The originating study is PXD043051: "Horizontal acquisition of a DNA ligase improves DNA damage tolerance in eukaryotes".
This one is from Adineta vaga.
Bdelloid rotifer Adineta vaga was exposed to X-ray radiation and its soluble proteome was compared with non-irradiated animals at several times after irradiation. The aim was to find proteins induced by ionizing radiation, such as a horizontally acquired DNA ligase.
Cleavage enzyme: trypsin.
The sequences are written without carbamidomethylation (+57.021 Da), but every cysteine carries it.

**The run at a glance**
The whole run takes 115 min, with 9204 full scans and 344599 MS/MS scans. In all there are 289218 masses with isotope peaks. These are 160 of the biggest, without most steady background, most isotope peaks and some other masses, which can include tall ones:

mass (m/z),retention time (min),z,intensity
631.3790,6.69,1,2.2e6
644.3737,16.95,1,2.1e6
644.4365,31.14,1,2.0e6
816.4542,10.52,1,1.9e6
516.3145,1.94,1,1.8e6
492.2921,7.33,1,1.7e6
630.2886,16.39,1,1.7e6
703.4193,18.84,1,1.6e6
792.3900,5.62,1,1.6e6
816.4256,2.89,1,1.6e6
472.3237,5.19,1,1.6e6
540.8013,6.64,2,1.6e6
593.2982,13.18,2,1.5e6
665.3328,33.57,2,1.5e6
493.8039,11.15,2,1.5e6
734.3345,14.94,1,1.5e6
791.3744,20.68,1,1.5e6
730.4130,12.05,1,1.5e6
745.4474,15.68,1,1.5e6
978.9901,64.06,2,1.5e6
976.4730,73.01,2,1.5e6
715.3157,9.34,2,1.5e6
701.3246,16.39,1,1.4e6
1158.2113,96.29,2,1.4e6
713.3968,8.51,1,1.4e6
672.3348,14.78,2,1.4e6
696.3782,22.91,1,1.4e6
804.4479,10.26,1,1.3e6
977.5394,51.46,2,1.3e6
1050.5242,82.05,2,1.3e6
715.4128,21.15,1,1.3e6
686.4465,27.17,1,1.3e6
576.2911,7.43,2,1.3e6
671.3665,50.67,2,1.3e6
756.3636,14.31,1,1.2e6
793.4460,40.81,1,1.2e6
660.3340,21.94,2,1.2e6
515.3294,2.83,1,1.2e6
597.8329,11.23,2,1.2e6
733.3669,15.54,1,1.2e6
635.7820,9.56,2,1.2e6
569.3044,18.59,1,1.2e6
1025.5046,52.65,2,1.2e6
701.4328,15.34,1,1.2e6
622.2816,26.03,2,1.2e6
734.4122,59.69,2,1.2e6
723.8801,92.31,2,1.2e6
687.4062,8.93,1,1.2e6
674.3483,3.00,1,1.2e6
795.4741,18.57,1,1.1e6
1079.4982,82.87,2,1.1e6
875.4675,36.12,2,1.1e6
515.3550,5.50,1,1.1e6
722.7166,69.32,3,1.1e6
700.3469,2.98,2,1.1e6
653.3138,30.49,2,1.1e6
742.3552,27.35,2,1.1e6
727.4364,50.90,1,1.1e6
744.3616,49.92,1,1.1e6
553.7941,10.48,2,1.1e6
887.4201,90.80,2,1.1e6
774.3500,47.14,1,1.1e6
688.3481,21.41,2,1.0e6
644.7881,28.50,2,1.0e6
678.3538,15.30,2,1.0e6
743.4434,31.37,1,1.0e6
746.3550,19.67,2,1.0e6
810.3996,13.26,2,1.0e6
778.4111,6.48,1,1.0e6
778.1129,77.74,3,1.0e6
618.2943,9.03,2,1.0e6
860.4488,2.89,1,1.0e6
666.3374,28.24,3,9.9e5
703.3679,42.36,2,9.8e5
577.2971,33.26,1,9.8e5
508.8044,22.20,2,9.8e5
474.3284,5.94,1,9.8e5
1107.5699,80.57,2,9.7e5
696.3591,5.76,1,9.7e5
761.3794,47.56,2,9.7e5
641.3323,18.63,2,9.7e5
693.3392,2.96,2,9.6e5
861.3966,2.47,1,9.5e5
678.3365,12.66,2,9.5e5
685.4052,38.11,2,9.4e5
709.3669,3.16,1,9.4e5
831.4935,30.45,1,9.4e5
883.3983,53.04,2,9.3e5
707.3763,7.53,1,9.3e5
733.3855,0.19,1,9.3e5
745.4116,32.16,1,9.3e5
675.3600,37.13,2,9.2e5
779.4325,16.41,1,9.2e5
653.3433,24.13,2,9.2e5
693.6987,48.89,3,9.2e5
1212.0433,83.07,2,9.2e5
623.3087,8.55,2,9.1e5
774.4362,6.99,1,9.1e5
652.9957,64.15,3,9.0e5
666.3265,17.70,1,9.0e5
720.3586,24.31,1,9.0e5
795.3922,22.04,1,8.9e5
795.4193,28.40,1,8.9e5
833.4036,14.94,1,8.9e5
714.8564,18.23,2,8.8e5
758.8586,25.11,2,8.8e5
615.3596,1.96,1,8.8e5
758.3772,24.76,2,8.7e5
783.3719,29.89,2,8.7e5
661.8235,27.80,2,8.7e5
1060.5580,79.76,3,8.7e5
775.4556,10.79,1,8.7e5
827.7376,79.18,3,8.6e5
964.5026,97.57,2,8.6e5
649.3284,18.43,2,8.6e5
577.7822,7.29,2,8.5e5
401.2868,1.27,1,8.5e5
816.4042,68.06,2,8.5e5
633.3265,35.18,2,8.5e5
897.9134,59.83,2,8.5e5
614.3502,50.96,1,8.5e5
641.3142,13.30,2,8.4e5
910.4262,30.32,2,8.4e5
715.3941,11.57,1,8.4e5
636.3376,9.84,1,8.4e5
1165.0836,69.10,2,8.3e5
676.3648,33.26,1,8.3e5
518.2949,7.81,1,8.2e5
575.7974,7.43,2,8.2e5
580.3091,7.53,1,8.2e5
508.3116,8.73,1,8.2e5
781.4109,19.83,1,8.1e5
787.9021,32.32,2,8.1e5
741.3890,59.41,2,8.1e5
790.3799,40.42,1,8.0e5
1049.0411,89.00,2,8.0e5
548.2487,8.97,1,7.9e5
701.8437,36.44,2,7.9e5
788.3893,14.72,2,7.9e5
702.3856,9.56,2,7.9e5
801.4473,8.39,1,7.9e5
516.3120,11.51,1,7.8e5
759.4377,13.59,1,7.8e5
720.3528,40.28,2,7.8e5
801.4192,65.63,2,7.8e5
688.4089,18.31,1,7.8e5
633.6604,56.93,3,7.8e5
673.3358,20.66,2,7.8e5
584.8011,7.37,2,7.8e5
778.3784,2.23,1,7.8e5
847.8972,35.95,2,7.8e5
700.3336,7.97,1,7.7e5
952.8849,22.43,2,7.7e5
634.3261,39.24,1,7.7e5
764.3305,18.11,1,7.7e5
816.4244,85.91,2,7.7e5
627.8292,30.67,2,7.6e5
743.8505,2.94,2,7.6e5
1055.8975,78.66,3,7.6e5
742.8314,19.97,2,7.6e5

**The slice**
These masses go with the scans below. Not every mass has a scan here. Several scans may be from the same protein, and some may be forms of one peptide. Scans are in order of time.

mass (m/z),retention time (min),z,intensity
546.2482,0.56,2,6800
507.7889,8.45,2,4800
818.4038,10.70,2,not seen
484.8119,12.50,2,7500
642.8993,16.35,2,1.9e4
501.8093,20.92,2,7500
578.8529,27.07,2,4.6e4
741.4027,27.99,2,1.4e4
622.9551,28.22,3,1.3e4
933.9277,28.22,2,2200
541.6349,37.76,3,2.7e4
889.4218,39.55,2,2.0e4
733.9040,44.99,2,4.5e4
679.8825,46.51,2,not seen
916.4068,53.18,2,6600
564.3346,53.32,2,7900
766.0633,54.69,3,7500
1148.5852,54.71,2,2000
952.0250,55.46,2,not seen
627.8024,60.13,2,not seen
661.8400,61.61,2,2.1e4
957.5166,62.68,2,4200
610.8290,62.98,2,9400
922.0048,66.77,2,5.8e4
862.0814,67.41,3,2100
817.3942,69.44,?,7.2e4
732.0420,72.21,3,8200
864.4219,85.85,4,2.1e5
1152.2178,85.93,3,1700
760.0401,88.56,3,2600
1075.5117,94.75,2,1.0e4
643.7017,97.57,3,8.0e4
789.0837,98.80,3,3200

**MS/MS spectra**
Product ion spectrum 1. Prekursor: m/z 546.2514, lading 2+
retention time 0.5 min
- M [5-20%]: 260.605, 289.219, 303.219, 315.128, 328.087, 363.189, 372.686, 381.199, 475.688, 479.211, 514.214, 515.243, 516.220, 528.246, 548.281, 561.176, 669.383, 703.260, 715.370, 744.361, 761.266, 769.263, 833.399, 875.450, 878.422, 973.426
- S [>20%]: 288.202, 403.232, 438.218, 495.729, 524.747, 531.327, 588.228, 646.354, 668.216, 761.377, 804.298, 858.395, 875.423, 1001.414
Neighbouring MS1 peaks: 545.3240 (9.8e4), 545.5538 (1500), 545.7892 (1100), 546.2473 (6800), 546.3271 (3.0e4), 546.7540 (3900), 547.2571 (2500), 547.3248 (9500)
Sequence: TDNDDKDIR (confidence 0.99)
What each peak is: y(2) = 288.202; y(6)-NH3 2+ = 372.686; y(6) 2+ = 381.199; y(3) = 403.232; y(7) 2+ = 438.218; y(8) 2+ = 495.729; y(4) = 531.327; b(5) = 561.176; y(5) = 646.354; y(6)-NH3 = 744.361; y(6) = 761.377; b(7) = 804.298; y(7)-NH3 = 858.395; y(7) = 875.423; y(8)-NH3 = 973.426

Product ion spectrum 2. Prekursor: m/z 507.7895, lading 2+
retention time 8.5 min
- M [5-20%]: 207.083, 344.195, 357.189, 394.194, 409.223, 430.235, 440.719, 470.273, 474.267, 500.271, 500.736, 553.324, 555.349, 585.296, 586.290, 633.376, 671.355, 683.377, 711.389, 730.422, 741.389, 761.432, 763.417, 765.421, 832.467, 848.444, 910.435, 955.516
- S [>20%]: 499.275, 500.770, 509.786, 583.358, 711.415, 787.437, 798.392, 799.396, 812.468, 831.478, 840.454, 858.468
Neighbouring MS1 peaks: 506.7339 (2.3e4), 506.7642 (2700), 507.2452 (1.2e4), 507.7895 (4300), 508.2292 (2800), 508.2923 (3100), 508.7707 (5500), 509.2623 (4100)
Sequence: RAELIQER (confidence 0.95)
What each peak is: b(3) = 357.189; b(4) = 470.273; precursor-NH3 2+ = 499.275; b(5) = 583.358; b(6) = 711.415; y(6) = 787.437; a(7) = 812.468; b(7) = 840.454; y(7) = 858.468

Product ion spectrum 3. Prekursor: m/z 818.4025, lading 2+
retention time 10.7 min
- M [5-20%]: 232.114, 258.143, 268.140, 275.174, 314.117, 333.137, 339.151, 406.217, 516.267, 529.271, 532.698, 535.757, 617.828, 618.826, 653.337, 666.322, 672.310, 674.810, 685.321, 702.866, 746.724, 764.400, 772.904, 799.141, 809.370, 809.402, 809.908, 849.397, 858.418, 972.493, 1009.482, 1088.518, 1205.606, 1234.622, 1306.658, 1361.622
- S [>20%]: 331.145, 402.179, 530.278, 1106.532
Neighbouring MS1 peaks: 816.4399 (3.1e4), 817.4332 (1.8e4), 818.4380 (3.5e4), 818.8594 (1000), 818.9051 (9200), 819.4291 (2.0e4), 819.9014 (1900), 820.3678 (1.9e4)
Sequence: ACVAKPGSSLSSSEQK (confidence 0.90)
What each peak is: y(2)-NH3 = 258.143; y(2) = 275.174; b(3) = 331.145; b(4) = 402.179; b(5) = 530.278; y(12) 2+ = 617.828; y(13) 2+ = 653.337; b(14)-H2O 2+ = 672.310; y(14) 2+ = 702.866; precursor-H2O 2+ = 809.402; b(9) = 858.418; y(10) = 1009.482; y(11)-H2O = 1088.518; y(11) = 1106.532; y(12) = 1234.622; b(14) = 1361.622

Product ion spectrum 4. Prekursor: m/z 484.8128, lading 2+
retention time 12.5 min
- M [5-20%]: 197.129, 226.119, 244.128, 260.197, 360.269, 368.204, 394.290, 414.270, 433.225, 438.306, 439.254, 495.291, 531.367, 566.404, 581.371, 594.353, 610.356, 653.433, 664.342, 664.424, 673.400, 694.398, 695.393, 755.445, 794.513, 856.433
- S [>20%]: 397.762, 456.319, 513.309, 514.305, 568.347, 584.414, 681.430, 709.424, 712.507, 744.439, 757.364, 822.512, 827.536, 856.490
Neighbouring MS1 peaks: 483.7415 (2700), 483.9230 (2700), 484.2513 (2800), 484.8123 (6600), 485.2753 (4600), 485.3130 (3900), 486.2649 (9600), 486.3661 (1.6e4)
Sequence: unknown

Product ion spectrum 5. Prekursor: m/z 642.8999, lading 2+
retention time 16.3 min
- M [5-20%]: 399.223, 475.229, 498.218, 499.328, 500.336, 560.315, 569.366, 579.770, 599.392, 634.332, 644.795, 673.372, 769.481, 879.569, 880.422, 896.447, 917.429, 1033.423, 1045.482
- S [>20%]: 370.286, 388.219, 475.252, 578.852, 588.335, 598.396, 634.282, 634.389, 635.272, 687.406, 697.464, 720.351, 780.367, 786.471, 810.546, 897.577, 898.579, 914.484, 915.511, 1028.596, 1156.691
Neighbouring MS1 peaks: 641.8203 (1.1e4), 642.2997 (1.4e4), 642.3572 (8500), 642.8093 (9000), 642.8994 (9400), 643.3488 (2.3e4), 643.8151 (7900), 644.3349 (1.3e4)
Sequence: KKLEVVISPGSK (confidence 0.99)
What each peak is: b(3) = 370.286; y(4) = 388.219; y(5) = 475.252; b(4) = 499.328; y(11) 2+ = 578.852; y(6) = 588.335; b(5) = 598.396; precursor-NH3 2+ = 634.389; y(7) = 687.406; b(6) = 697.464; y(8) = 786.471; b(7) = 810.546; b(8)-H2O = 879.569; b(8) = 897.577; b(8) isotope = 898.579; y(9) = 915.511; y(10) = 1028.596; y(11) = 1156.691

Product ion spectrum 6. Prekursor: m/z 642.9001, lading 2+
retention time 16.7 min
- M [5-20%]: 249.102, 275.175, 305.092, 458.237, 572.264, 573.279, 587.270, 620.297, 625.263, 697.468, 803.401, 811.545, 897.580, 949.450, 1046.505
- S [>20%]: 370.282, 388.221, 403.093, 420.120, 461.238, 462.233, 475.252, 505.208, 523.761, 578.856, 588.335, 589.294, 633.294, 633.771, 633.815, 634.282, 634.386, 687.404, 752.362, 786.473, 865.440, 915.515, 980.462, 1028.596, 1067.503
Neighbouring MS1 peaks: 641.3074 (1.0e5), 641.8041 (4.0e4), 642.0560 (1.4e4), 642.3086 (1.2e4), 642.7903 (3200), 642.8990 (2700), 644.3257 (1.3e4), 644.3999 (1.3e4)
Same precursor as scan 5 and at about the same time. The peaks in common include scan 5's y(4), y(5), y(6), y(7), y(8), y(9), y(10) and y(11) 2+.
Sequence: KKLEVVISPGSK (confidence 0.99)
What each peak is: b(3) = 370.282; y(4) = 388.221; y(5) = 475.252; y(11) 2+ = 578.856; y(6) = 588.335; precursor-NH3 2+ = 634.386; y(7) = 687.404; b(6) = 697.468; y(8) = 786.473; b(8) = 897.580; y(9) = 915.515; y(10) = 1028.596

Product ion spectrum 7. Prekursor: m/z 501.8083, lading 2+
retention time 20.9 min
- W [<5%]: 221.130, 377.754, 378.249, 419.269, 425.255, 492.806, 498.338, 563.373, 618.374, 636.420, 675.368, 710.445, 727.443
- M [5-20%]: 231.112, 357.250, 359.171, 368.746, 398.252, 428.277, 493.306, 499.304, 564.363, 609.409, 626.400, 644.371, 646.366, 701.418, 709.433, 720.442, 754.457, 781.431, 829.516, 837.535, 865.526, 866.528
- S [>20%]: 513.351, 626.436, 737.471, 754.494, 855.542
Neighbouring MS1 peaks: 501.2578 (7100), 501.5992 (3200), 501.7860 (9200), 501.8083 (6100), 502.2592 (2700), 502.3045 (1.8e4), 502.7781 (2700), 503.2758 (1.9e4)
Sequence: FTQLRPLK (confidence 0.99)
What each peak is: a(2) = 221.130; b(2)-H2O = 231.112; y(3) = 357.250; b(3)-H2O = 359.171; y(6) 2+ = 377.754; internal QLR = 398.252; y(7)-H2O 2+ = 419.269; y(7) 2+ = 428.277; precursor-H2O 2+ = 492.806; y(4) = 513.351; y(5)-NH3 = 609.409; a(5) = 618.374; y(5) = 626.436; b(5) = 646.366; y(6)-NH3 = 737.471; y(6) = 754.494; y(7)-H2O = 837.535; y(7) = 855.542

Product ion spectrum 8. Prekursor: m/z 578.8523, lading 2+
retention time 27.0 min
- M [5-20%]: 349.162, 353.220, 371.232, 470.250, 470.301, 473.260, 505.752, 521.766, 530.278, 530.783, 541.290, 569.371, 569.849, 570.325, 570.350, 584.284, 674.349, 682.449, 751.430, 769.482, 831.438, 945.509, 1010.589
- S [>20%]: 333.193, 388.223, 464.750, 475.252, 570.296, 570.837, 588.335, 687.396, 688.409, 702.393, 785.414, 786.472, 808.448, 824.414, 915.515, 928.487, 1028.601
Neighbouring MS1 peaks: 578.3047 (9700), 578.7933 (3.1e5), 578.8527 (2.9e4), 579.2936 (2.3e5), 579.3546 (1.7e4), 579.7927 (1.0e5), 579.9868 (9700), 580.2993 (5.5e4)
Compared with scan 5, the neutral mass is about 128.10 Da lighter. The peaks in common include that scan's y(4), y(5), y(6), y(7), y(8), y(9) and y(10). Moved by the same mass: scan 5's b(4) to 371.232 (b(3) here), b(5) to 470.301 (b(4) here), b(6) to 569.371 (b(5) here), b(7) to 682.449 (b(6) here), b(8) to 769.482 (b(7) here).
Sequence: KLEVVISPGSK (confidence 0.99)
What each peak is: b(3)-H2O = 353.220; b(3) = 371.232; y(4) = 388.223; b(4) = 470.301; y(5) = 475.252; b(5) = 569.371; precursor-H2O 2+ = 569.849; y(6)-H2O = 570.325; precursor-H2O 2+ isotope = 570.350; y(6) = 588.335; b(6) = 682.449; y(7) = 687.396; b(7) = 769.482; y(8) = 786.472; y(9) = 915.515; b(10) = 1010.589; y(10) = 1028.601

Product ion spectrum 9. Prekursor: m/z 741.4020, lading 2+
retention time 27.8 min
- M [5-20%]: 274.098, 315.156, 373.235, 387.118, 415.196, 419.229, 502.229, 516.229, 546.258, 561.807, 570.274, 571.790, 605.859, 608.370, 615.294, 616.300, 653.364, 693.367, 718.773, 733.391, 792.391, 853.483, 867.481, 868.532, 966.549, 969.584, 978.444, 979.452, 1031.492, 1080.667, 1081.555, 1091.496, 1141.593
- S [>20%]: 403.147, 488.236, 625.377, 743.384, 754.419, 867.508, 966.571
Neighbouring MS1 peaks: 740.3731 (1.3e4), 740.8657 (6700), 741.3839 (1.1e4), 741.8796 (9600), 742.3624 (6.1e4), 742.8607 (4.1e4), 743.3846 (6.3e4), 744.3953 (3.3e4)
Sequence: unassigned

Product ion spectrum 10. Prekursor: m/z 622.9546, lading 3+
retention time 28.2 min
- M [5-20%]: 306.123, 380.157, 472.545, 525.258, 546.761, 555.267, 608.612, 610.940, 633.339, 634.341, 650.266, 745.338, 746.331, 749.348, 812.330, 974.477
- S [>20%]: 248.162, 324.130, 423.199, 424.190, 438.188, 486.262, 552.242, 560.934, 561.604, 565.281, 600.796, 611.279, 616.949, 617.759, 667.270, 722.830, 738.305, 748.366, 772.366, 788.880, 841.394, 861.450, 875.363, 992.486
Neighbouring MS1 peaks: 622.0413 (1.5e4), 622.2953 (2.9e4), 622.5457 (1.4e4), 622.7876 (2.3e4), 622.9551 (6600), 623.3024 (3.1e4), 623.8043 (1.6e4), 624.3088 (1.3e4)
Sequence: GEHVEDAHMIDFHTTK (confidence 0.99)
What each peak is: y(2) = 248.162; b(3)-H2O = 306.123; b(3) = 324.130; b(4) = 423.199; b(8) 2+ = 438.188; y(4) = 486.262; b(5) = 552.242; y(14) 3+ = 560.934; y(9) 2+ = 565.281; y(10) 2+ = 600.796; precursor-H2O 3+ = 616.949; b(11) 2+ = 617.759; y(5) = 633.339; b(6) = 667.270; y(12) 2+ = 722.830; b(7) = 738.305; y(6) = 748.366; y(13) 2+ = 772.366; y(7) = 861.450; b(8) = 875.363; y(8)-H2O = 974.477; y(8) = 992.486

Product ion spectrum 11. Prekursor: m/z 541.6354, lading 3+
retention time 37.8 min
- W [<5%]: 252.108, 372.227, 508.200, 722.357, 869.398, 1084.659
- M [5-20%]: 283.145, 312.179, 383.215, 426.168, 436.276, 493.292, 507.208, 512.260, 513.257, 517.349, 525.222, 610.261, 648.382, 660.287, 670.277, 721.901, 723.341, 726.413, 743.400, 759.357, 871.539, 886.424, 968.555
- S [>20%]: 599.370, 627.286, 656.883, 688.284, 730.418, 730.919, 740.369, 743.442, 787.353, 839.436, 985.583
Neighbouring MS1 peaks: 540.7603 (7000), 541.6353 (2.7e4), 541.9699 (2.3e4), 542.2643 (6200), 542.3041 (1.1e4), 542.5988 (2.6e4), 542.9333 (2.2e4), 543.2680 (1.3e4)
Sequence: YFDLVNKPETLKR (confidence 0.99)
What each peak is: a(2) = 283.145; y(6) 2+ = 372.227; b(3) = 426.168; y(7) 2+ = 436.276; y(8) 2+ = 493.292; y(4) = 517.349; y(10) 2+ = 599.370; y(11)-NH3 2+ = 648.382; y(11) 2+ = 656.883; y(12)-NH3 2+ = 721.901; y(6)-NH3 = 726.413; y(12) 2+ = 730.418; y(12) 2+ isotope = 730.919; y(6) = 743.442; y(7) = 871.539; y(8)-NH3 = 968.555; y(8) = 985.583; y(9) = 1084.659
Likely also present: HNWSYVVIDEAHR, 3+, precursor 542.60. Ions: b(2) = 252.108; y(2) = 312.179; y(3) = 383.215; y(4) = 512.260; b(4) = 525.222; y(5) = 627.286; b(5) = 688.284; y(6) = 740.369; b(6) = 787.353; y(7) = 839.436; b(7) = 886.424

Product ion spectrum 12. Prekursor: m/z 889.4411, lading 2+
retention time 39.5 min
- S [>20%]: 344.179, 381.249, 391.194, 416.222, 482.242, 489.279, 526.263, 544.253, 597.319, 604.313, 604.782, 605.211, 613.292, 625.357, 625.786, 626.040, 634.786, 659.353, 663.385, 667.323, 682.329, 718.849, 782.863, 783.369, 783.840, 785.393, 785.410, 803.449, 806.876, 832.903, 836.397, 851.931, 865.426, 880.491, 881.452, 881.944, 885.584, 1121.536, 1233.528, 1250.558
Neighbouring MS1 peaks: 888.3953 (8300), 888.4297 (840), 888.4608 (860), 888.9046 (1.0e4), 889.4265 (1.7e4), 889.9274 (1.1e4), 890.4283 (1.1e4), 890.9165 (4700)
Sequence: LTEAIEQQFNDAKDR (confidence 0.99)
What each peak is: b(3) = 344.179; y(4) = 489.279; y(5) = 604.313; y(10) 2+ = 625.786; y(11) 2+ = 682.329; b(7) = 785.410; y(14) 2+ = 832.903; y(7) = 865.426; y(9) = 1121.536; y(10)-NH3 = 1233.528; y(10) = 1250.558

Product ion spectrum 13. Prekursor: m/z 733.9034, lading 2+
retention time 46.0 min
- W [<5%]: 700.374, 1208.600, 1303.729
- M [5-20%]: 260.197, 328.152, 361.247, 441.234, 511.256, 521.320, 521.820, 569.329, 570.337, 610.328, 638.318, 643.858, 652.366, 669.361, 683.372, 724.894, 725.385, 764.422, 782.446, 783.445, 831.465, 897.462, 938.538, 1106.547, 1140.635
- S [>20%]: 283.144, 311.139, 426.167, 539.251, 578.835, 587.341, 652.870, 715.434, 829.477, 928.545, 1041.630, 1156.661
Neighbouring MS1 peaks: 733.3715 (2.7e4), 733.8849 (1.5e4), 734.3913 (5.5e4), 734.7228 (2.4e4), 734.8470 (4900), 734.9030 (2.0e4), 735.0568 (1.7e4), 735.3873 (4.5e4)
Against scan 11, this peptide measures about 156.09 Da lighter. Shared peaks include that scan's b(3). Shifted by that mass, divided by the ion's charge: scan 11's y(4) to 361.247 (y(3) here), y(6) to 587.341 (y(5) here), y(7) to 715.434 (y(6) here), y(8) to 829.477 (y(7) here), y(10) 2+ to 521.320 (y(9) 2+ here).
Sequence: YFDLVNKPETLK (confidence 0.99)
What each peak is: y(2) = 260.197; a(2) = 283.144; b(2) = 311.139; internal PET = 328.152; y(3) = 361.247; b(3) = 426.167; internal PETL = 441.234; a(4) = 511.256; y(9) 2+ = 521.320; b(4) = 539.251; y(5)-H2O = 569.329; y(10) 2+ = 578.835; y(5) = 587.341; a(5) = 610.328; b(5) = 638.318; y(11)-NH3 2+ = 643.858; y(11) 2+ = 652.366; y(6) = 715.434; precursor-H2O 2+ = 724.894; precursor-NH3 2+ = 725.385; y(7) = 829.477; y(8) = 928.545; y(9) = 1041.630; b(9) = 1106.547; y(10) = 1156.661; y(11) = 1303.729

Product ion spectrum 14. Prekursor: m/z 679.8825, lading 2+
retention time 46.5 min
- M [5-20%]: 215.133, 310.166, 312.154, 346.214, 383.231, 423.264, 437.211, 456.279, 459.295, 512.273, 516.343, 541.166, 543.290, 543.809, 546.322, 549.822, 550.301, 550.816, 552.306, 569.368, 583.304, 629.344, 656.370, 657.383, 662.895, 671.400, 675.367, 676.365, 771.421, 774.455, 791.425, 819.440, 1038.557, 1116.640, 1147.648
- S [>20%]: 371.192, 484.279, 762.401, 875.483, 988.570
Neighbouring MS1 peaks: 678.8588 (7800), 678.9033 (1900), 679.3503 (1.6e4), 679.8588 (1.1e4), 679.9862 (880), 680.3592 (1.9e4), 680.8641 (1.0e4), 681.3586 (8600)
Sequence: LEQILSESIQAK (confidence 0.99)
What each peak is: y(3) = 346.214; b(3) = 371.192; y(4) = 459.295; b(4) = 484.279; y(5) = 546.322; y(10)-H2O 2+ = 549.822; y(10)-NH3 2+ = 550.301; y(6) = 675.367; y(7) = 762.401; y(8) = 875.483; y(9) = 988.570; y(10) = 1116.640

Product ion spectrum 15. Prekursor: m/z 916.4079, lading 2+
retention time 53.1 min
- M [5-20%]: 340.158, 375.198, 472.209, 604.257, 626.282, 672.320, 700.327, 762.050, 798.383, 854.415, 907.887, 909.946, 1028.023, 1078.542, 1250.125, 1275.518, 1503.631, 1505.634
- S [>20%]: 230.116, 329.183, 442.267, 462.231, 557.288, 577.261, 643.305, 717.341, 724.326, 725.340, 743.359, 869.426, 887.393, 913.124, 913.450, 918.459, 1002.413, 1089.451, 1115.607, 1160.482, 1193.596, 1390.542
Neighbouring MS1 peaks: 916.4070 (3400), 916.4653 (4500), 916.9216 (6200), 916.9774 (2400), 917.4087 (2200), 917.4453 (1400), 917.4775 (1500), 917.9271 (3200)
Sequence: TKVIDDASDYFDSNNK (confidence 0.90)
What each peak is: y(3) = 375.198; y(4) = 462.231; y(5) = 577.261; y(6) = 724.326; y(7) = 887.393; y(8) = 1002.413; y(9) = 1089.451; y(10) = 1160.482; y(11) = 1275.518; y(12) = 1390.542; y(13) = 1503.631

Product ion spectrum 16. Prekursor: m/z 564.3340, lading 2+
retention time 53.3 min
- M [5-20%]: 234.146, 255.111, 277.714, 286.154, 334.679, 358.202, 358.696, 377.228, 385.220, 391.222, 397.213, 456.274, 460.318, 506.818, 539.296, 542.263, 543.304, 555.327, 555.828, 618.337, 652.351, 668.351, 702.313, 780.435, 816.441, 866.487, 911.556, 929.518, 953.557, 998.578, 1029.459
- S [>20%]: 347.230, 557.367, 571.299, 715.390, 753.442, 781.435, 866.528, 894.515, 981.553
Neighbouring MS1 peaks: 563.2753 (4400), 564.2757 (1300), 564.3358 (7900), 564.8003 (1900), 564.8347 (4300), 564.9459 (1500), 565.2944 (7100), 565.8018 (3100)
Sequence: DRLWPILSK (confidence 0.99)
What each peak is: y(2) = 234.146; b(2)-NH3 = 255.111; b(4) 2+ = 286.154; b(5) 2+ = 334.679; y(3) = 347.230; b(3) = 385.220; b(6) 2+ = 391.222; internal RLW = 456.274; y(4) = 460.318; y(8) 2+ = 506.818; a(4) = 543.304; precursor-H2O 2+ = 555.327; precursor-NH3 2+ = 555.828; y(5) = 557.367; b(4) = 571.299; b(5) = 668.351; a(6) = 753.442; b(6) = 781.435; a(7) = 866.528; b(7) = 894.515; a(8) = 953.557; b(8) = 981.553
Likely also present: EALTPSGWLR, 2+, precursor 565.30. Ions: y(5) = 618.337; y(6) = 715.390; y(7) = 816.441; y(8) = 929.518

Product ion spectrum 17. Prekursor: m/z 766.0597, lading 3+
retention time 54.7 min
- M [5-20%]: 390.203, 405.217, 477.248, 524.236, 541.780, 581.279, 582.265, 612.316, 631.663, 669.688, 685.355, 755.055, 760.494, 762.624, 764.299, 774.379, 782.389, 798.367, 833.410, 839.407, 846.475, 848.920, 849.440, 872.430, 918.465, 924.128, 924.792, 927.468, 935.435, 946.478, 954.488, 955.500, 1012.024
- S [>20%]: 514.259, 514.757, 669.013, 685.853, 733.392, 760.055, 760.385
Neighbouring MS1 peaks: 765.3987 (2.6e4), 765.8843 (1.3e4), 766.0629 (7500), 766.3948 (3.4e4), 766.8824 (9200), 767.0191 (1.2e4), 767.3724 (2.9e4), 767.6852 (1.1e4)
Sequence: QYIGHGGTLPGMTHLMLVNEK (confidence 0.90)
What each peak is: y(3) = 390.203; b(3) = 405.217; b(5)-H2O = 581.279; b(5)-NH3 = 582.265; y(19) 3+ = 669.013; y(12) 2+ = 685.355; y(12) 2+ isotope = 685.853; y(6) = 733.392; precursor-H2O 3+ = 760.055; precursor-NH3 3+ = 760.385; b(15) 2+ = 782.389; b(16)-NH3 2+ = 839.407; y(7) = 846.475; y(16) 2+ = 849.440; b(9) = 927.468; y(18) 2+ = 946.478

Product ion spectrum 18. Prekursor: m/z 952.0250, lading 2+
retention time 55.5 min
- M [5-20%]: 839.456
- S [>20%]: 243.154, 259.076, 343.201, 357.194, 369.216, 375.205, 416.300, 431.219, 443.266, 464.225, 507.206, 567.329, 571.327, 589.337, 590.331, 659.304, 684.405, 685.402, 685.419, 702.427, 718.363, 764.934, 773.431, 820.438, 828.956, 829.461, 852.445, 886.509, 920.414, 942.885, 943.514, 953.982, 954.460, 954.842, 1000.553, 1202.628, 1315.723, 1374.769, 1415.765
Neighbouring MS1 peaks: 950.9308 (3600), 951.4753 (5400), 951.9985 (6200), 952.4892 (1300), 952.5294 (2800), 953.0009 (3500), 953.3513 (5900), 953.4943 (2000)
Sequence: FVQLTLNSNINNELKR (confidence 0.99)
What each peak is: internal QLT = 343.201; b(3)-H2O = 357.194; b(3) = 375.205; y(3) = 416.300; b(5)-H2O = 571.327; b(5) = 589.337; b(6)-H2O = 684.405; b(6)-NH3 = 685.402; b(6) = 702.427; y(13) 2+ = 764.934; y(6) = 773.431; y(14)-NH3 2+ = 820.438; y(14) 2+ = 828.956; y(14) 2+ isotope = 829.461; y(7) = 886.509; precursor-NH3 2+ = 943.514; y(8) = 1000.553; y(12) = 1415.765

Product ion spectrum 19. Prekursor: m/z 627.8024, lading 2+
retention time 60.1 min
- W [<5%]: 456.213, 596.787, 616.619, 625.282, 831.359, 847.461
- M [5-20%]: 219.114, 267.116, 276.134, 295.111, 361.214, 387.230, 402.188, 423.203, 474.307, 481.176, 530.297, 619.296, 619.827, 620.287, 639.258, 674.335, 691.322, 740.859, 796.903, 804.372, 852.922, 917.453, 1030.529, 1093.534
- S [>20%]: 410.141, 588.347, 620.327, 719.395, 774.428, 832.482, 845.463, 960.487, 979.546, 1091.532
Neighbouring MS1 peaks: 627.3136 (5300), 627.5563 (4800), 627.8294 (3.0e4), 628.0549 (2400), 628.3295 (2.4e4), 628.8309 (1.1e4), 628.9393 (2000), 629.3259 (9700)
Sequence: YMDAWNIVSR (confidence 0.99)
What each peak is: a(2) = 267.116; b(2) = 295.111; b(3) = 410.141; y(4) = 474.307; b(4) = 481.176; y(5) = 588.347; y(6) = 774.428; y(7) = 845.463; y(8) = 960.487; y(9) = 1091.532

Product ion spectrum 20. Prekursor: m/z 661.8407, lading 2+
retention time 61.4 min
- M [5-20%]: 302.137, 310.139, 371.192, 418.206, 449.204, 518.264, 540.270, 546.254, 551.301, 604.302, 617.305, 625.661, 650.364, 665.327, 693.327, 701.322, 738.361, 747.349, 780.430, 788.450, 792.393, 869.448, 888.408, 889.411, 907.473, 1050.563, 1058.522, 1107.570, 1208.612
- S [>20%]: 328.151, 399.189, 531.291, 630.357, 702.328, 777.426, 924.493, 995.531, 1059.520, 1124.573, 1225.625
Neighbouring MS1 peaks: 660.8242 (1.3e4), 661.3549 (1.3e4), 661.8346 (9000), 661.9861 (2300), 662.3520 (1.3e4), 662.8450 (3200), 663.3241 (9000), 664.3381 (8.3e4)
Sequence: PTEAFFVLQDR (confidence 0.99)
What each peak is: internal TEA = 302.137; b(3)-H2O = 310.139; b(3) = 328.151; a(4) = 371.192; b(4) = 399.189; y(3) = 418.206; internal TEAF = 449.204; a(5) = 518.264; y(4) = 531.291; b(5) = 546.254; y(10)-H2O 2+ = 604.302; y(5) = 630.357; a(6) = 665.327; b(6) = 693.327; y(6) = 777.426; b(7) = 792.393; y(7)-NH3 = 907.473; y(7) = 924.493; y(8) = 995.531; y(9) = 1124.573; y(10) = 1225.625

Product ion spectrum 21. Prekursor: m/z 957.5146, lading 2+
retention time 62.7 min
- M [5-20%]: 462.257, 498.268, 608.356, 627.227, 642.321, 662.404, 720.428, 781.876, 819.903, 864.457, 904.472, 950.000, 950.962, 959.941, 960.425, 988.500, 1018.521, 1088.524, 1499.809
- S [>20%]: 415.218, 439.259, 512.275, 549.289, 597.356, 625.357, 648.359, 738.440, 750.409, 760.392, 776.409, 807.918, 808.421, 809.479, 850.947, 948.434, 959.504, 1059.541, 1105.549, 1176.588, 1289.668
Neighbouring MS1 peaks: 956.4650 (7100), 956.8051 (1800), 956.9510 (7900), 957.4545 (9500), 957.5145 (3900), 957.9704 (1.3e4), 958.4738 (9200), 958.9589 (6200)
Sequence: SVIDPILASNENVSSQIK (confidence 0.99)
What each peak is: b(4) = 415.218; internal IDPI = 439.259; b(5) = 512.275; b(6) = 625.357; b(7)-H2O = 720.428; b(7) = 738.440; y(14) 2+ = 750.409; y(15) 2+ = 807.918; y(15) 2+ isotope = 808.421; b(8) = 809.479; y(16) 2+ = 864.457; y(8) = 904.472; y(9) = 1018.521; y(10)-NH3 = 1088.524; y(10) = 1105.549; y(11) = 1176.588; y(12) = 1289.668; y(14) = 1499.809
Likely also present: GFFCDNLAEVDDNLRK, 2+, precursor 956.95. Ions: b(5) = 627.227; y(6) = 760.392; y(8) = 988.500; y(9) = 1059.541

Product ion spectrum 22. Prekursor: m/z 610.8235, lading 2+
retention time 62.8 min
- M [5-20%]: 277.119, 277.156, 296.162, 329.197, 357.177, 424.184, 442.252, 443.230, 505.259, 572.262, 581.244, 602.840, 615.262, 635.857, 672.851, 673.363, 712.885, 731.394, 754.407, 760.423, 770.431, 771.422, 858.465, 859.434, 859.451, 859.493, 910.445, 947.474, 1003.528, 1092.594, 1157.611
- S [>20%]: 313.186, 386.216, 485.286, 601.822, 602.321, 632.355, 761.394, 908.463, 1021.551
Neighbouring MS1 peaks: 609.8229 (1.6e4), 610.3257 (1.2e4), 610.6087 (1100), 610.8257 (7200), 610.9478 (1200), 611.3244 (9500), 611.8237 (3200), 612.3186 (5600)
Sequence: QALFEFVGPGR (confidence 0.99)
What each peak is: internal FE = 277.119; b(3)-NH3 = 296.162; b(3) = 313.186; y(3) = 329.197; y(4) = 386.216; b(4)-H2O = 442.252; b(4)-NH3 = 443.230; y(5) = 485.286; b(5)-NH3 = 572.262; precursor-H2O 2+ = 601.822; precursor-NH3 2+ = 602.321; y(6) = 632.355; y(7) = 761.394; y(8) = 908.463; y(9)-H2O = 1003.528; y(9) = 1021.551; y(10) = 1092.594

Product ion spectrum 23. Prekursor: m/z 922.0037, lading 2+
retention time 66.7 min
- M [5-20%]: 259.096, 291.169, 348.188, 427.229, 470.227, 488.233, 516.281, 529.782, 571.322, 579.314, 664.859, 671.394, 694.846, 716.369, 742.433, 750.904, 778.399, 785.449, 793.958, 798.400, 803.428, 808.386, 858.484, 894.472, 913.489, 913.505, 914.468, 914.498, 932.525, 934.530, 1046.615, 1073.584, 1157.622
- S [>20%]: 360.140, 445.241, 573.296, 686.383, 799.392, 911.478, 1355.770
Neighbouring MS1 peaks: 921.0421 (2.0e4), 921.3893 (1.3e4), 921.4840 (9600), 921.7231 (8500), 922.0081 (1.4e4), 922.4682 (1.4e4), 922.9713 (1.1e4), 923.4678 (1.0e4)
Sequence: [Acetyl]-TDTKPNVIFVIGAPGSGK (confidence 0.99)
What each peak is: b(2) = 259.096; y(3) = 291.169; y(4) = 348.188; b(3) = 360.140; y(5)-H2O = 427.229; y(5) = 445.241; b(4)-H2O = 470.227; b(4) = 488.233; y(6) = 516.281; b(9) 2+ = 529.782; internal PNVIF = 571.322; y(7) = 573.296; b(10) 2+ = 579.314; y(8) = 686.383; y(15) 2+ = 742.433; y(9) = 785.449; b(7) = 798.400; b(8)-NH3 = 894.472; b(8) = 911.478; precursor-NH3 2+ = 913.489; y(10)-H2O = 914.498; y(10) = 932.525; b(10) = 1157.622; y(14) = 1355.770

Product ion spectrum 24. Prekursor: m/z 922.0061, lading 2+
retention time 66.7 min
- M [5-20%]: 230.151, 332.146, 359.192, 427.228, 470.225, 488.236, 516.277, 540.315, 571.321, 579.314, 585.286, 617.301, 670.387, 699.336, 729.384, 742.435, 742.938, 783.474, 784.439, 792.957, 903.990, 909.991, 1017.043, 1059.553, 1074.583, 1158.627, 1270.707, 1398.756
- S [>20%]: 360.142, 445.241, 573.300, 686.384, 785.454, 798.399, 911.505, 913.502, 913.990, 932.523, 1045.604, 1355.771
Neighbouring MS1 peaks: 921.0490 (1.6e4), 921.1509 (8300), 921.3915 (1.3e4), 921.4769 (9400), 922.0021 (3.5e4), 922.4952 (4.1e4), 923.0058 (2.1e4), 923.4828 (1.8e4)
Same precursor as scan 23 and at about the same time. Recurring here: scan 23's y(5), y(6), y(7), y(8), y(9), y(10), y(14) and y(15) 2+.
Sequence: [Acetyl]-TDTKPNVIFVIGAPGSGK (confidence 0.99)
What each peak is: internal TK = 230.151; a(3) = 332.146; b(3) = 360.142; y(5)-H2O = 427.228; y(5) = 445.241; b(4)-H2O = 470.225; b(4) = 488.236; y(6) = 516.277; internal PNVIF = 571.321; y(7) = 573.300; b(10) 2+ = 579.314; b(5) = 585.286; y(8) = 686.384; b(6) = 699.336; y(15) 2+ = 742.435; y(16)-NH3 2+ = 784.439; y(9) = 785.454; y(16) 2+ = 792.957; b(7) = 798.399; y(10) = 932.523; y(11) = 1045.604; b(11) = 1270.707; y(14) = 1355.771; b(13) = 1398.756

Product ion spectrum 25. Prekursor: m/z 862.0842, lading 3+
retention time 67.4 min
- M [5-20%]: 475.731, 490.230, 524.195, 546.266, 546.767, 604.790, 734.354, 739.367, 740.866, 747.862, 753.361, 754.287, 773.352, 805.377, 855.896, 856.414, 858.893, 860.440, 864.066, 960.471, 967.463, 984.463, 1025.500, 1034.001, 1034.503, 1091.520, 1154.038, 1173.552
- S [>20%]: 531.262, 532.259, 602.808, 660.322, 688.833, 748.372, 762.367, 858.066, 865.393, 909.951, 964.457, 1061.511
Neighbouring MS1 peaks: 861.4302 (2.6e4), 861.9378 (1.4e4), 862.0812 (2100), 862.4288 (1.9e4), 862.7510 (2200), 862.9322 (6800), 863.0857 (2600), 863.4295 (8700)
Sequence: SPEVAHHGYILDGFPLMNE[Methyl]NAMK (confidence 0.35)
What each peak is: y(9) 2+ = 531.262; b(10) 2+ = 546.266; b(10) 2+ isotope = 546.767; b(11) 2+ = 602.808; y(10) 2+ = 604.790; b(12) 2+ = 660.322; b(13) 2+ = 688.833; b(14)-H2O 2+ = 753.361; b(14) 2+ = 762.367; y(8) = 964.457; y(9) = 1061.511; b(10) = 1091.520; b(21) 2+ = 1154.038

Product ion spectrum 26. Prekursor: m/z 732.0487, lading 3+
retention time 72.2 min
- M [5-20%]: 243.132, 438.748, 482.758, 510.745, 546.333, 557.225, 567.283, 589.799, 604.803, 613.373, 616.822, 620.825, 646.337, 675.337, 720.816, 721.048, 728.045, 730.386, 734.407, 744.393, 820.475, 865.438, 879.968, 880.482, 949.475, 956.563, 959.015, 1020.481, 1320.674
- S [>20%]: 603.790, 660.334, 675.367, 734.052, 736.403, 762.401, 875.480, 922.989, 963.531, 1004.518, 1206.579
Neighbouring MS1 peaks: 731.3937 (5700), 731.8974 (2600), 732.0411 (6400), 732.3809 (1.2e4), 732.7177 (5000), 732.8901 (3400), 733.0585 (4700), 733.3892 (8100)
Compared with scan 14, the neutral mass is about 835.37 Da heavier. Recurring here: that scan's y(6), y(7) and y(8). Moved by the same mass: scan 14's b(3) to 1206.579 (b(10) here).
Sequence: SVYSQDRLEQILSESIQAK (confidence 0.90)
What each peak is: internal LE = 243.132; b(10) 2+ = 603.790; b(11) 2+ = 660.334; y(6) = 675.367; y(7)-H2O = 744.393; y(7) = 762.401; y(8) = 875.480; y(16) 2+ = 922.989; b(8) = 949.475; y(17) 2+ = 1004.518; b(10) = 1206.579

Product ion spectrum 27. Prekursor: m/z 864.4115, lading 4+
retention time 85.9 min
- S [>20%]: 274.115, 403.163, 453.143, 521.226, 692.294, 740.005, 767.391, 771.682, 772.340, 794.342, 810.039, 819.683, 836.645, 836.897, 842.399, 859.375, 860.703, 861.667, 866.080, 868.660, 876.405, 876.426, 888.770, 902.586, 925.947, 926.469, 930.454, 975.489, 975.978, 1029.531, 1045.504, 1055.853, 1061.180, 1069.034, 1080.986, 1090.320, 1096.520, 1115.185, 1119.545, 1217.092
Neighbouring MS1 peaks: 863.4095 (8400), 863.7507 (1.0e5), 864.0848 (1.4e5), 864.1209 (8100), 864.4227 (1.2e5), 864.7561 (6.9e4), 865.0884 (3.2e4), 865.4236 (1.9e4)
Sequence: LCEYDLIDLQNAHDGDHGFVLVYQDYLTK (confidence 0.90)
What each peak is: b(3) = 403.163; internal CEY = 453.143; internal EYDL = 521.226; y(6) = 767.391; b(20) 3+ = 771.682; b(6) = 794.342; b(22) 3+ = 842.399; y(7) = 930.454; y(8) = 1029.531; y(27) 3+ = 1061.180; y(19) 2+ = 1096.520; y(21) 2+ = 1217.092

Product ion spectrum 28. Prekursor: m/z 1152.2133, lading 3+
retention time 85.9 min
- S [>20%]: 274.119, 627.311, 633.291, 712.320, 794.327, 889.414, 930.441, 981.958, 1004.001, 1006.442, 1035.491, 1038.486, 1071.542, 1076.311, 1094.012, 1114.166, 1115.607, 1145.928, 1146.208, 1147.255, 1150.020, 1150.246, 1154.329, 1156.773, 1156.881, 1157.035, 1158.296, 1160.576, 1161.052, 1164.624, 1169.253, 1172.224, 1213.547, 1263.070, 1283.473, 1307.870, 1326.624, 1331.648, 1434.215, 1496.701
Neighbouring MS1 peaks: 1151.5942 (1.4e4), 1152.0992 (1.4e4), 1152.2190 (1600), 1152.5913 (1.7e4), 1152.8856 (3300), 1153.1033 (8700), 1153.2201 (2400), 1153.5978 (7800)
Sequence: LCEYDLIDLQNAHDGDHGFVLVYQDYLTK (confidence 0.90)
What each peak is: b(2) = 274.119; b(6) = 794.327; b(7)-H2O = 889.414; y(7) = 930.441; y(17) 2+ = 1004.001; precursor-H2O 3+ = 1146.208; b(20) 2+ = 1157.035; y(20) 2+ = 1160.576; b(21) 2+ = 1213.547; b(22) 2+ = 1263.070

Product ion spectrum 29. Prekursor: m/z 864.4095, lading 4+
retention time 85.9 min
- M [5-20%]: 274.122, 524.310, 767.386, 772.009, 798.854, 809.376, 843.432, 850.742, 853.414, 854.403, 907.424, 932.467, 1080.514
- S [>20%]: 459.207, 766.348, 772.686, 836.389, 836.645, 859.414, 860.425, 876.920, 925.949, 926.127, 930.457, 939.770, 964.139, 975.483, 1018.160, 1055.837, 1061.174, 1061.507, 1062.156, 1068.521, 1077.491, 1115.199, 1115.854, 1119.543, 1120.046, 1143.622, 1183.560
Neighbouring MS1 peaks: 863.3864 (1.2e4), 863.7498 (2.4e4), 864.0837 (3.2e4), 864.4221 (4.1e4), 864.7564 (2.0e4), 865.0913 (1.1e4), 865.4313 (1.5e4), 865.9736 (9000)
The same precursor as scan 27 and at about the same time. Shared peaks include that scan's y(6), y(7) and y(27) 3+.
Sequence: LCEYDLIDLQNAHDGDHGFVLVYQDYLTK (confidence 0.90)
What each peak is: b(2) = 274.122; y(4) = 524.310; y(6) = 767.386; b(21) 3+ = 809.376; b(7) = 907.424; y(7) = 930.457; y(26) 3+ = 1018.160; y(27) 3+ = 1061.174

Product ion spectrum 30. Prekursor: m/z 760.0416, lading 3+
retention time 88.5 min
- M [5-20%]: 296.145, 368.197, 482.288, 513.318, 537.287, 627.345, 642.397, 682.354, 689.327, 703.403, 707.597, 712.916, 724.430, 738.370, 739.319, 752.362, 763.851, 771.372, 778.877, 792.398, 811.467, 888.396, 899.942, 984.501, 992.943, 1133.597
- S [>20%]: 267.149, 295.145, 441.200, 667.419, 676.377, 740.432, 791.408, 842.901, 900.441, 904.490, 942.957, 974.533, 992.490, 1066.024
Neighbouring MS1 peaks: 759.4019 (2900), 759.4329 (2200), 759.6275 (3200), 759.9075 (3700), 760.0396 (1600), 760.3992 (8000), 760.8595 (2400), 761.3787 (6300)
Sequence: FFVSIEEMYDIIDYTHKK (confidence 0.90)
What each peak is: a(2) = 267.149; b(2) = 295.145; y(4) = 513.318; y(5) = 676.377; y(6) = 791.408; y(13) 2+ = 842.901; y(7) = 904.490; y(15) 2+ = 942.957; y(16) 2+ = 992.490; y(17) 2+ = 1066.024

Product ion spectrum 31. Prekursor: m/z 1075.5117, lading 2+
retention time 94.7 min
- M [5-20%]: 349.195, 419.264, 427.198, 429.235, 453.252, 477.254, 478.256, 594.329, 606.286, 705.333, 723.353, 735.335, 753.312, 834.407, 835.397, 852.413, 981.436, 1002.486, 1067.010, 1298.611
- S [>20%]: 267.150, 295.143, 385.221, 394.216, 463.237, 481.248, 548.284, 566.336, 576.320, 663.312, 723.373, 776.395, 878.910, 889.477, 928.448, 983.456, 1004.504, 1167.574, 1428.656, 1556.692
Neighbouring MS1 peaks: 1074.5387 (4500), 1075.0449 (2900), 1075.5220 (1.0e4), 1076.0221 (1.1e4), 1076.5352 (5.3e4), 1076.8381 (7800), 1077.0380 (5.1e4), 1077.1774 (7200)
Relative to scan 30, the neutral mass is about 128.09 Da lighter. The peaks in common include that scan's b(2). Shifted by that mass, divided by the ion's charge: scan 30's y(4) to 385.221 (y(3) here), y(5) to 548.284 (y(4) here), y(6) to 663.312 (y(5) here), y(7) to 776.395 (y(6) here), y(15) 2+ to 878.910 (y(14) 2+ here).
Sequence: FFVSIEEMYDIIDYTHK (confidence 0.99)
What each peak is: a(2) = 267.150; b(2) = 295.143; y(3) = 385.221; b(3) = 394.216; internal VSIE = 429.235; a(4) = 453.252; b(4)-H2O = 463.237; b(4) = 481.248; y(4) = 548.284; a(5) = 566.336; b(5)-H2O = 576.320; b(5) = 594.329; y(5) = 663.312; y(11)-H2O 2+ = 705.333; b(6) = 723.373; y(6) = 776.395; b(7)-H2O = 834.407; y(13) 2+ = 835.397; b(7) = 852.413; y(14) 2+ = 878.910; y(7) = 889.477; y(15) 2+ = 928.448; b(8) = 983.456; y(8) = 1004.504; precursor-NH3 2+ = 1067.010; y(9) = 1167.574; y(10) = 1298.611; y(12) = 1556.692

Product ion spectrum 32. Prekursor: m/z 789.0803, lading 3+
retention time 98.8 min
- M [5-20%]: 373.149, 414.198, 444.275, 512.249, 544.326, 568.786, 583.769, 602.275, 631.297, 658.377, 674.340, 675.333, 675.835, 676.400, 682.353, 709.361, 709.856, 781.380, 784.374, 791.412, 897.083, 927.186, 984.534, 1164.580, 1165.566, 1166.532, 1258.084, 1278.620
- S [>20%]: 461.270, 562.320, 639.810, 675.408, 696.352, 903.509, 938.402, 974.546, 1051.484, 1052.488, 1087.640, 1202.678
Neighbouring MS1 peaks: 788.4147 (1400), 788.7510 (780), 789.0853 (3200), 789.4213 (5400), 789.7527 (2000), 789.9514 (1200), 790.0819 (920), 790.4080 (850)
Sequence: LADDWHAELINIADLITSNIK (confidence 0.90)
What each peak is: internal NIAD = 414.198; y(4) = 461.270; y(10) 2+ = 544.326; y(5) = 562.320; b(11)-NH3 2+ = 631.297; b(11) 2+ = 639.810; y(6)-NH3 = 658.377; y(6) = 675.408; b(12) 2+ = 696.352; y(8) = 903.509; b(8) = 938.402; y(9) = 974.546; b(9) = 1051.484; b(9) isotope = 1052.488; y(10) = 1087.640; b(10) = 1164.580; b(11) = 1278.620

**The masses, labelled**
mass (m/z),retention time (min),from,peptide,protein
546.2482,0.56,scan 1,TDNDDKDIR,Uncharacterized protein (A0A814DLU4)
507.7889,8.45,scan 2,RAELIQER,a variant or close relative of Adenylate kinase (A0A814S8U2)
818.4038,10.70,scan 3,ACVAKPGSSLSSSEQK,ASCH domain-containing protein (A0A813VTV9)
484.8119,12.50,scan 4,unassigned,-
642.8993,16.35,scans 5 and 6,KKLEVVISPGSK,DnaJ-like protein (A0A815C2B5)
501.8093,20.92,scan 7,FTQLRPLK,Uncharacterized protein (A0A814DLU4)
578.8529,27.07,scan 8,KLEVVISPGSK,DnaJ-like protein (A0A815C2B5)
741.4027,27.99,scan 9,unassigned,-
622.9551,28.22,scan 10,GEHVEDAHMIDFHTTK,DnaJ-like protein (A0A815C2B5)
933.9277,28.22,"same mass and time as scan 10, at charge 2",GEHVEDAHMIDFHTTK,DnaJ-like protein (A0A815C2B5)
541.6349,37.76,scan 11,YFDLVNKPETLKR,Uncharacterized protein (A0A814YRQ1)
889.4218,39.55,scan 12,LTEAIEQQFNDAKDR,Adenylate kinase (A0A814S8U2)
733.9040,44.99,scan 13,YFDLVNKPETLK,Uncharacterized protein (A0A814YRQ1)
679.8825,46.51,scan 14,LEQILSESIQAK,Uncharacterized protein (A0A814DLU4)
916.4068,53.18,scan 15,TKVIDDASDYFDSNNK,ASCH domain-containing protein (A0A813VTV9)
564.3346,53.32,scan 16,DRLWPILSK,Uncharacterized protein (A0A814DLU4)
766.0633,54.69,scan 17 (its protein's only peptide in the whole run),QYIGHGGTLPGMTHLMLVNEK,Beta-lactamase-related domain-containing protein (A0A818XH21) (rests on one peptide)
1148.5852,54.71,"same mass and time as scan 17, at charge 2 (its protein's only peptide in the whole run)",QYIGHGGTLPGMTHLMLVNEK,Beta-lactamase-related domain-containing protein (A0A818XH21) (rests on one peptide)
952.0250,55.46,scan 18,FVQLTLNSNINNELKR,Uncharacterized protein (A0A814DLU4)
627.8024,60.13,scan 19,YMDAWNIVSR,ASCH domain-containing protein (A0A813VTV9)
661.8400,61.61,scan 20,PTEAFFVLQDR,Uncharacterized protein (A0A814YRQ1)
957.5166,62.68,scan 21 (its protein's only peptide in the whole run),SVIDPILASNENVSSQIK,Thioredoxin-like fold domain-containing protein (A0A818P0U8) (rests on one peptide)
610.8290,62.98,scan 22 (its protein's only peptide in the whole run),QALFEFVGPGR,Translational activator of cytochrome c oxidase 1 (A0A815DVQ8) (rests on one peptide)
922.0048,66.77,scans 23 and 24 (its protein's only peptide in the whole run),[Acetyl]-TDTKPNVIFVIGAPGSGK,UMP/CMP kinase (A0A814KP39) (rests on one peptide)
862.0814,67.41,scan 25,SPEVAHHGYILDGFPLMNE[Methyl]NAMK (only a guess),"Adenylate kinase (A0A814S8U2), if the peptide is right"
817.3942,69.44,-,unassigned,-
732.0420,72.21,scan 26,SVYSQDRLEQILSESIQAK,Uncharacterized protein (A0A814DLU4)
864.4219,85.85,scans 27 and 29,LCEYDLIDLQNAHDGDHGFVLVYQDYLTK,Uncharacterized protein (A0A814DLU4)
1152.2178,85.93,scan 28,LCEYDLIDLQNAHDGDHGFVLVYQDYLTK,Uncharacterized protein (A0A814DLU4)
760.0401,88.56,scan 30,FFVSIEEMYDIIDYTHKK,Uncharacterized protein (A0A814DLU4)
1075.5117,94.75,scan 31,FFVSIEEMYDIIDYTHK,Uncharacterized protein (A0A814DLU4)
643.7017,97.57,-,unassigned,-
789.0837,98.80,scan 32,LADDWHAELINIADLITSNIK,Adenylate kinase (A0A814S8U2)

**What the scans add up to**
- Scans 1, 7, 14, 16, 18, 26, 27, 28, 29, 30 and 31: 9 peptides of Uncharacterized protein (XAT740_LOCUS10916, A0A814DLU4, Adineta ricciae). These scans cover residues 17-35, 69-95, 102-110, 228-264 and 355-370 of its 474 residues.
- Scans 2, 12 and 32: 3 peptides of Adenylate kinase (EDS130_LOCUS22285, A0A814S8U2, Adineta ricciae) or of its close relatives. Scan 25 may belong here too.
- Scans 3, 15 and 19: 3 peptides of ASCH domain-containing protein (EDS130_LOCUS7090, A0A813VTV9, Adineta ricciae). These scans cover residues 43-58, 67-76 and 233-248 of its 530 residues.
- Scans 5, 6, 8 and 10: 3 peptides of DnaJ-like protein (IZO911_LOCUS32780, A0A815C2B5, Adineta steineri). These scans cover residues 238-249 and 389-404 of its 438 residues.
- Scans 11, 13 and 20: 3 peptides of Uncharacterized protein (EDS130_LOCUS12791, A0A814YRQ1, Adineta ricciae). These scans cover residues 14-26 and 66-76 of its 277 residues.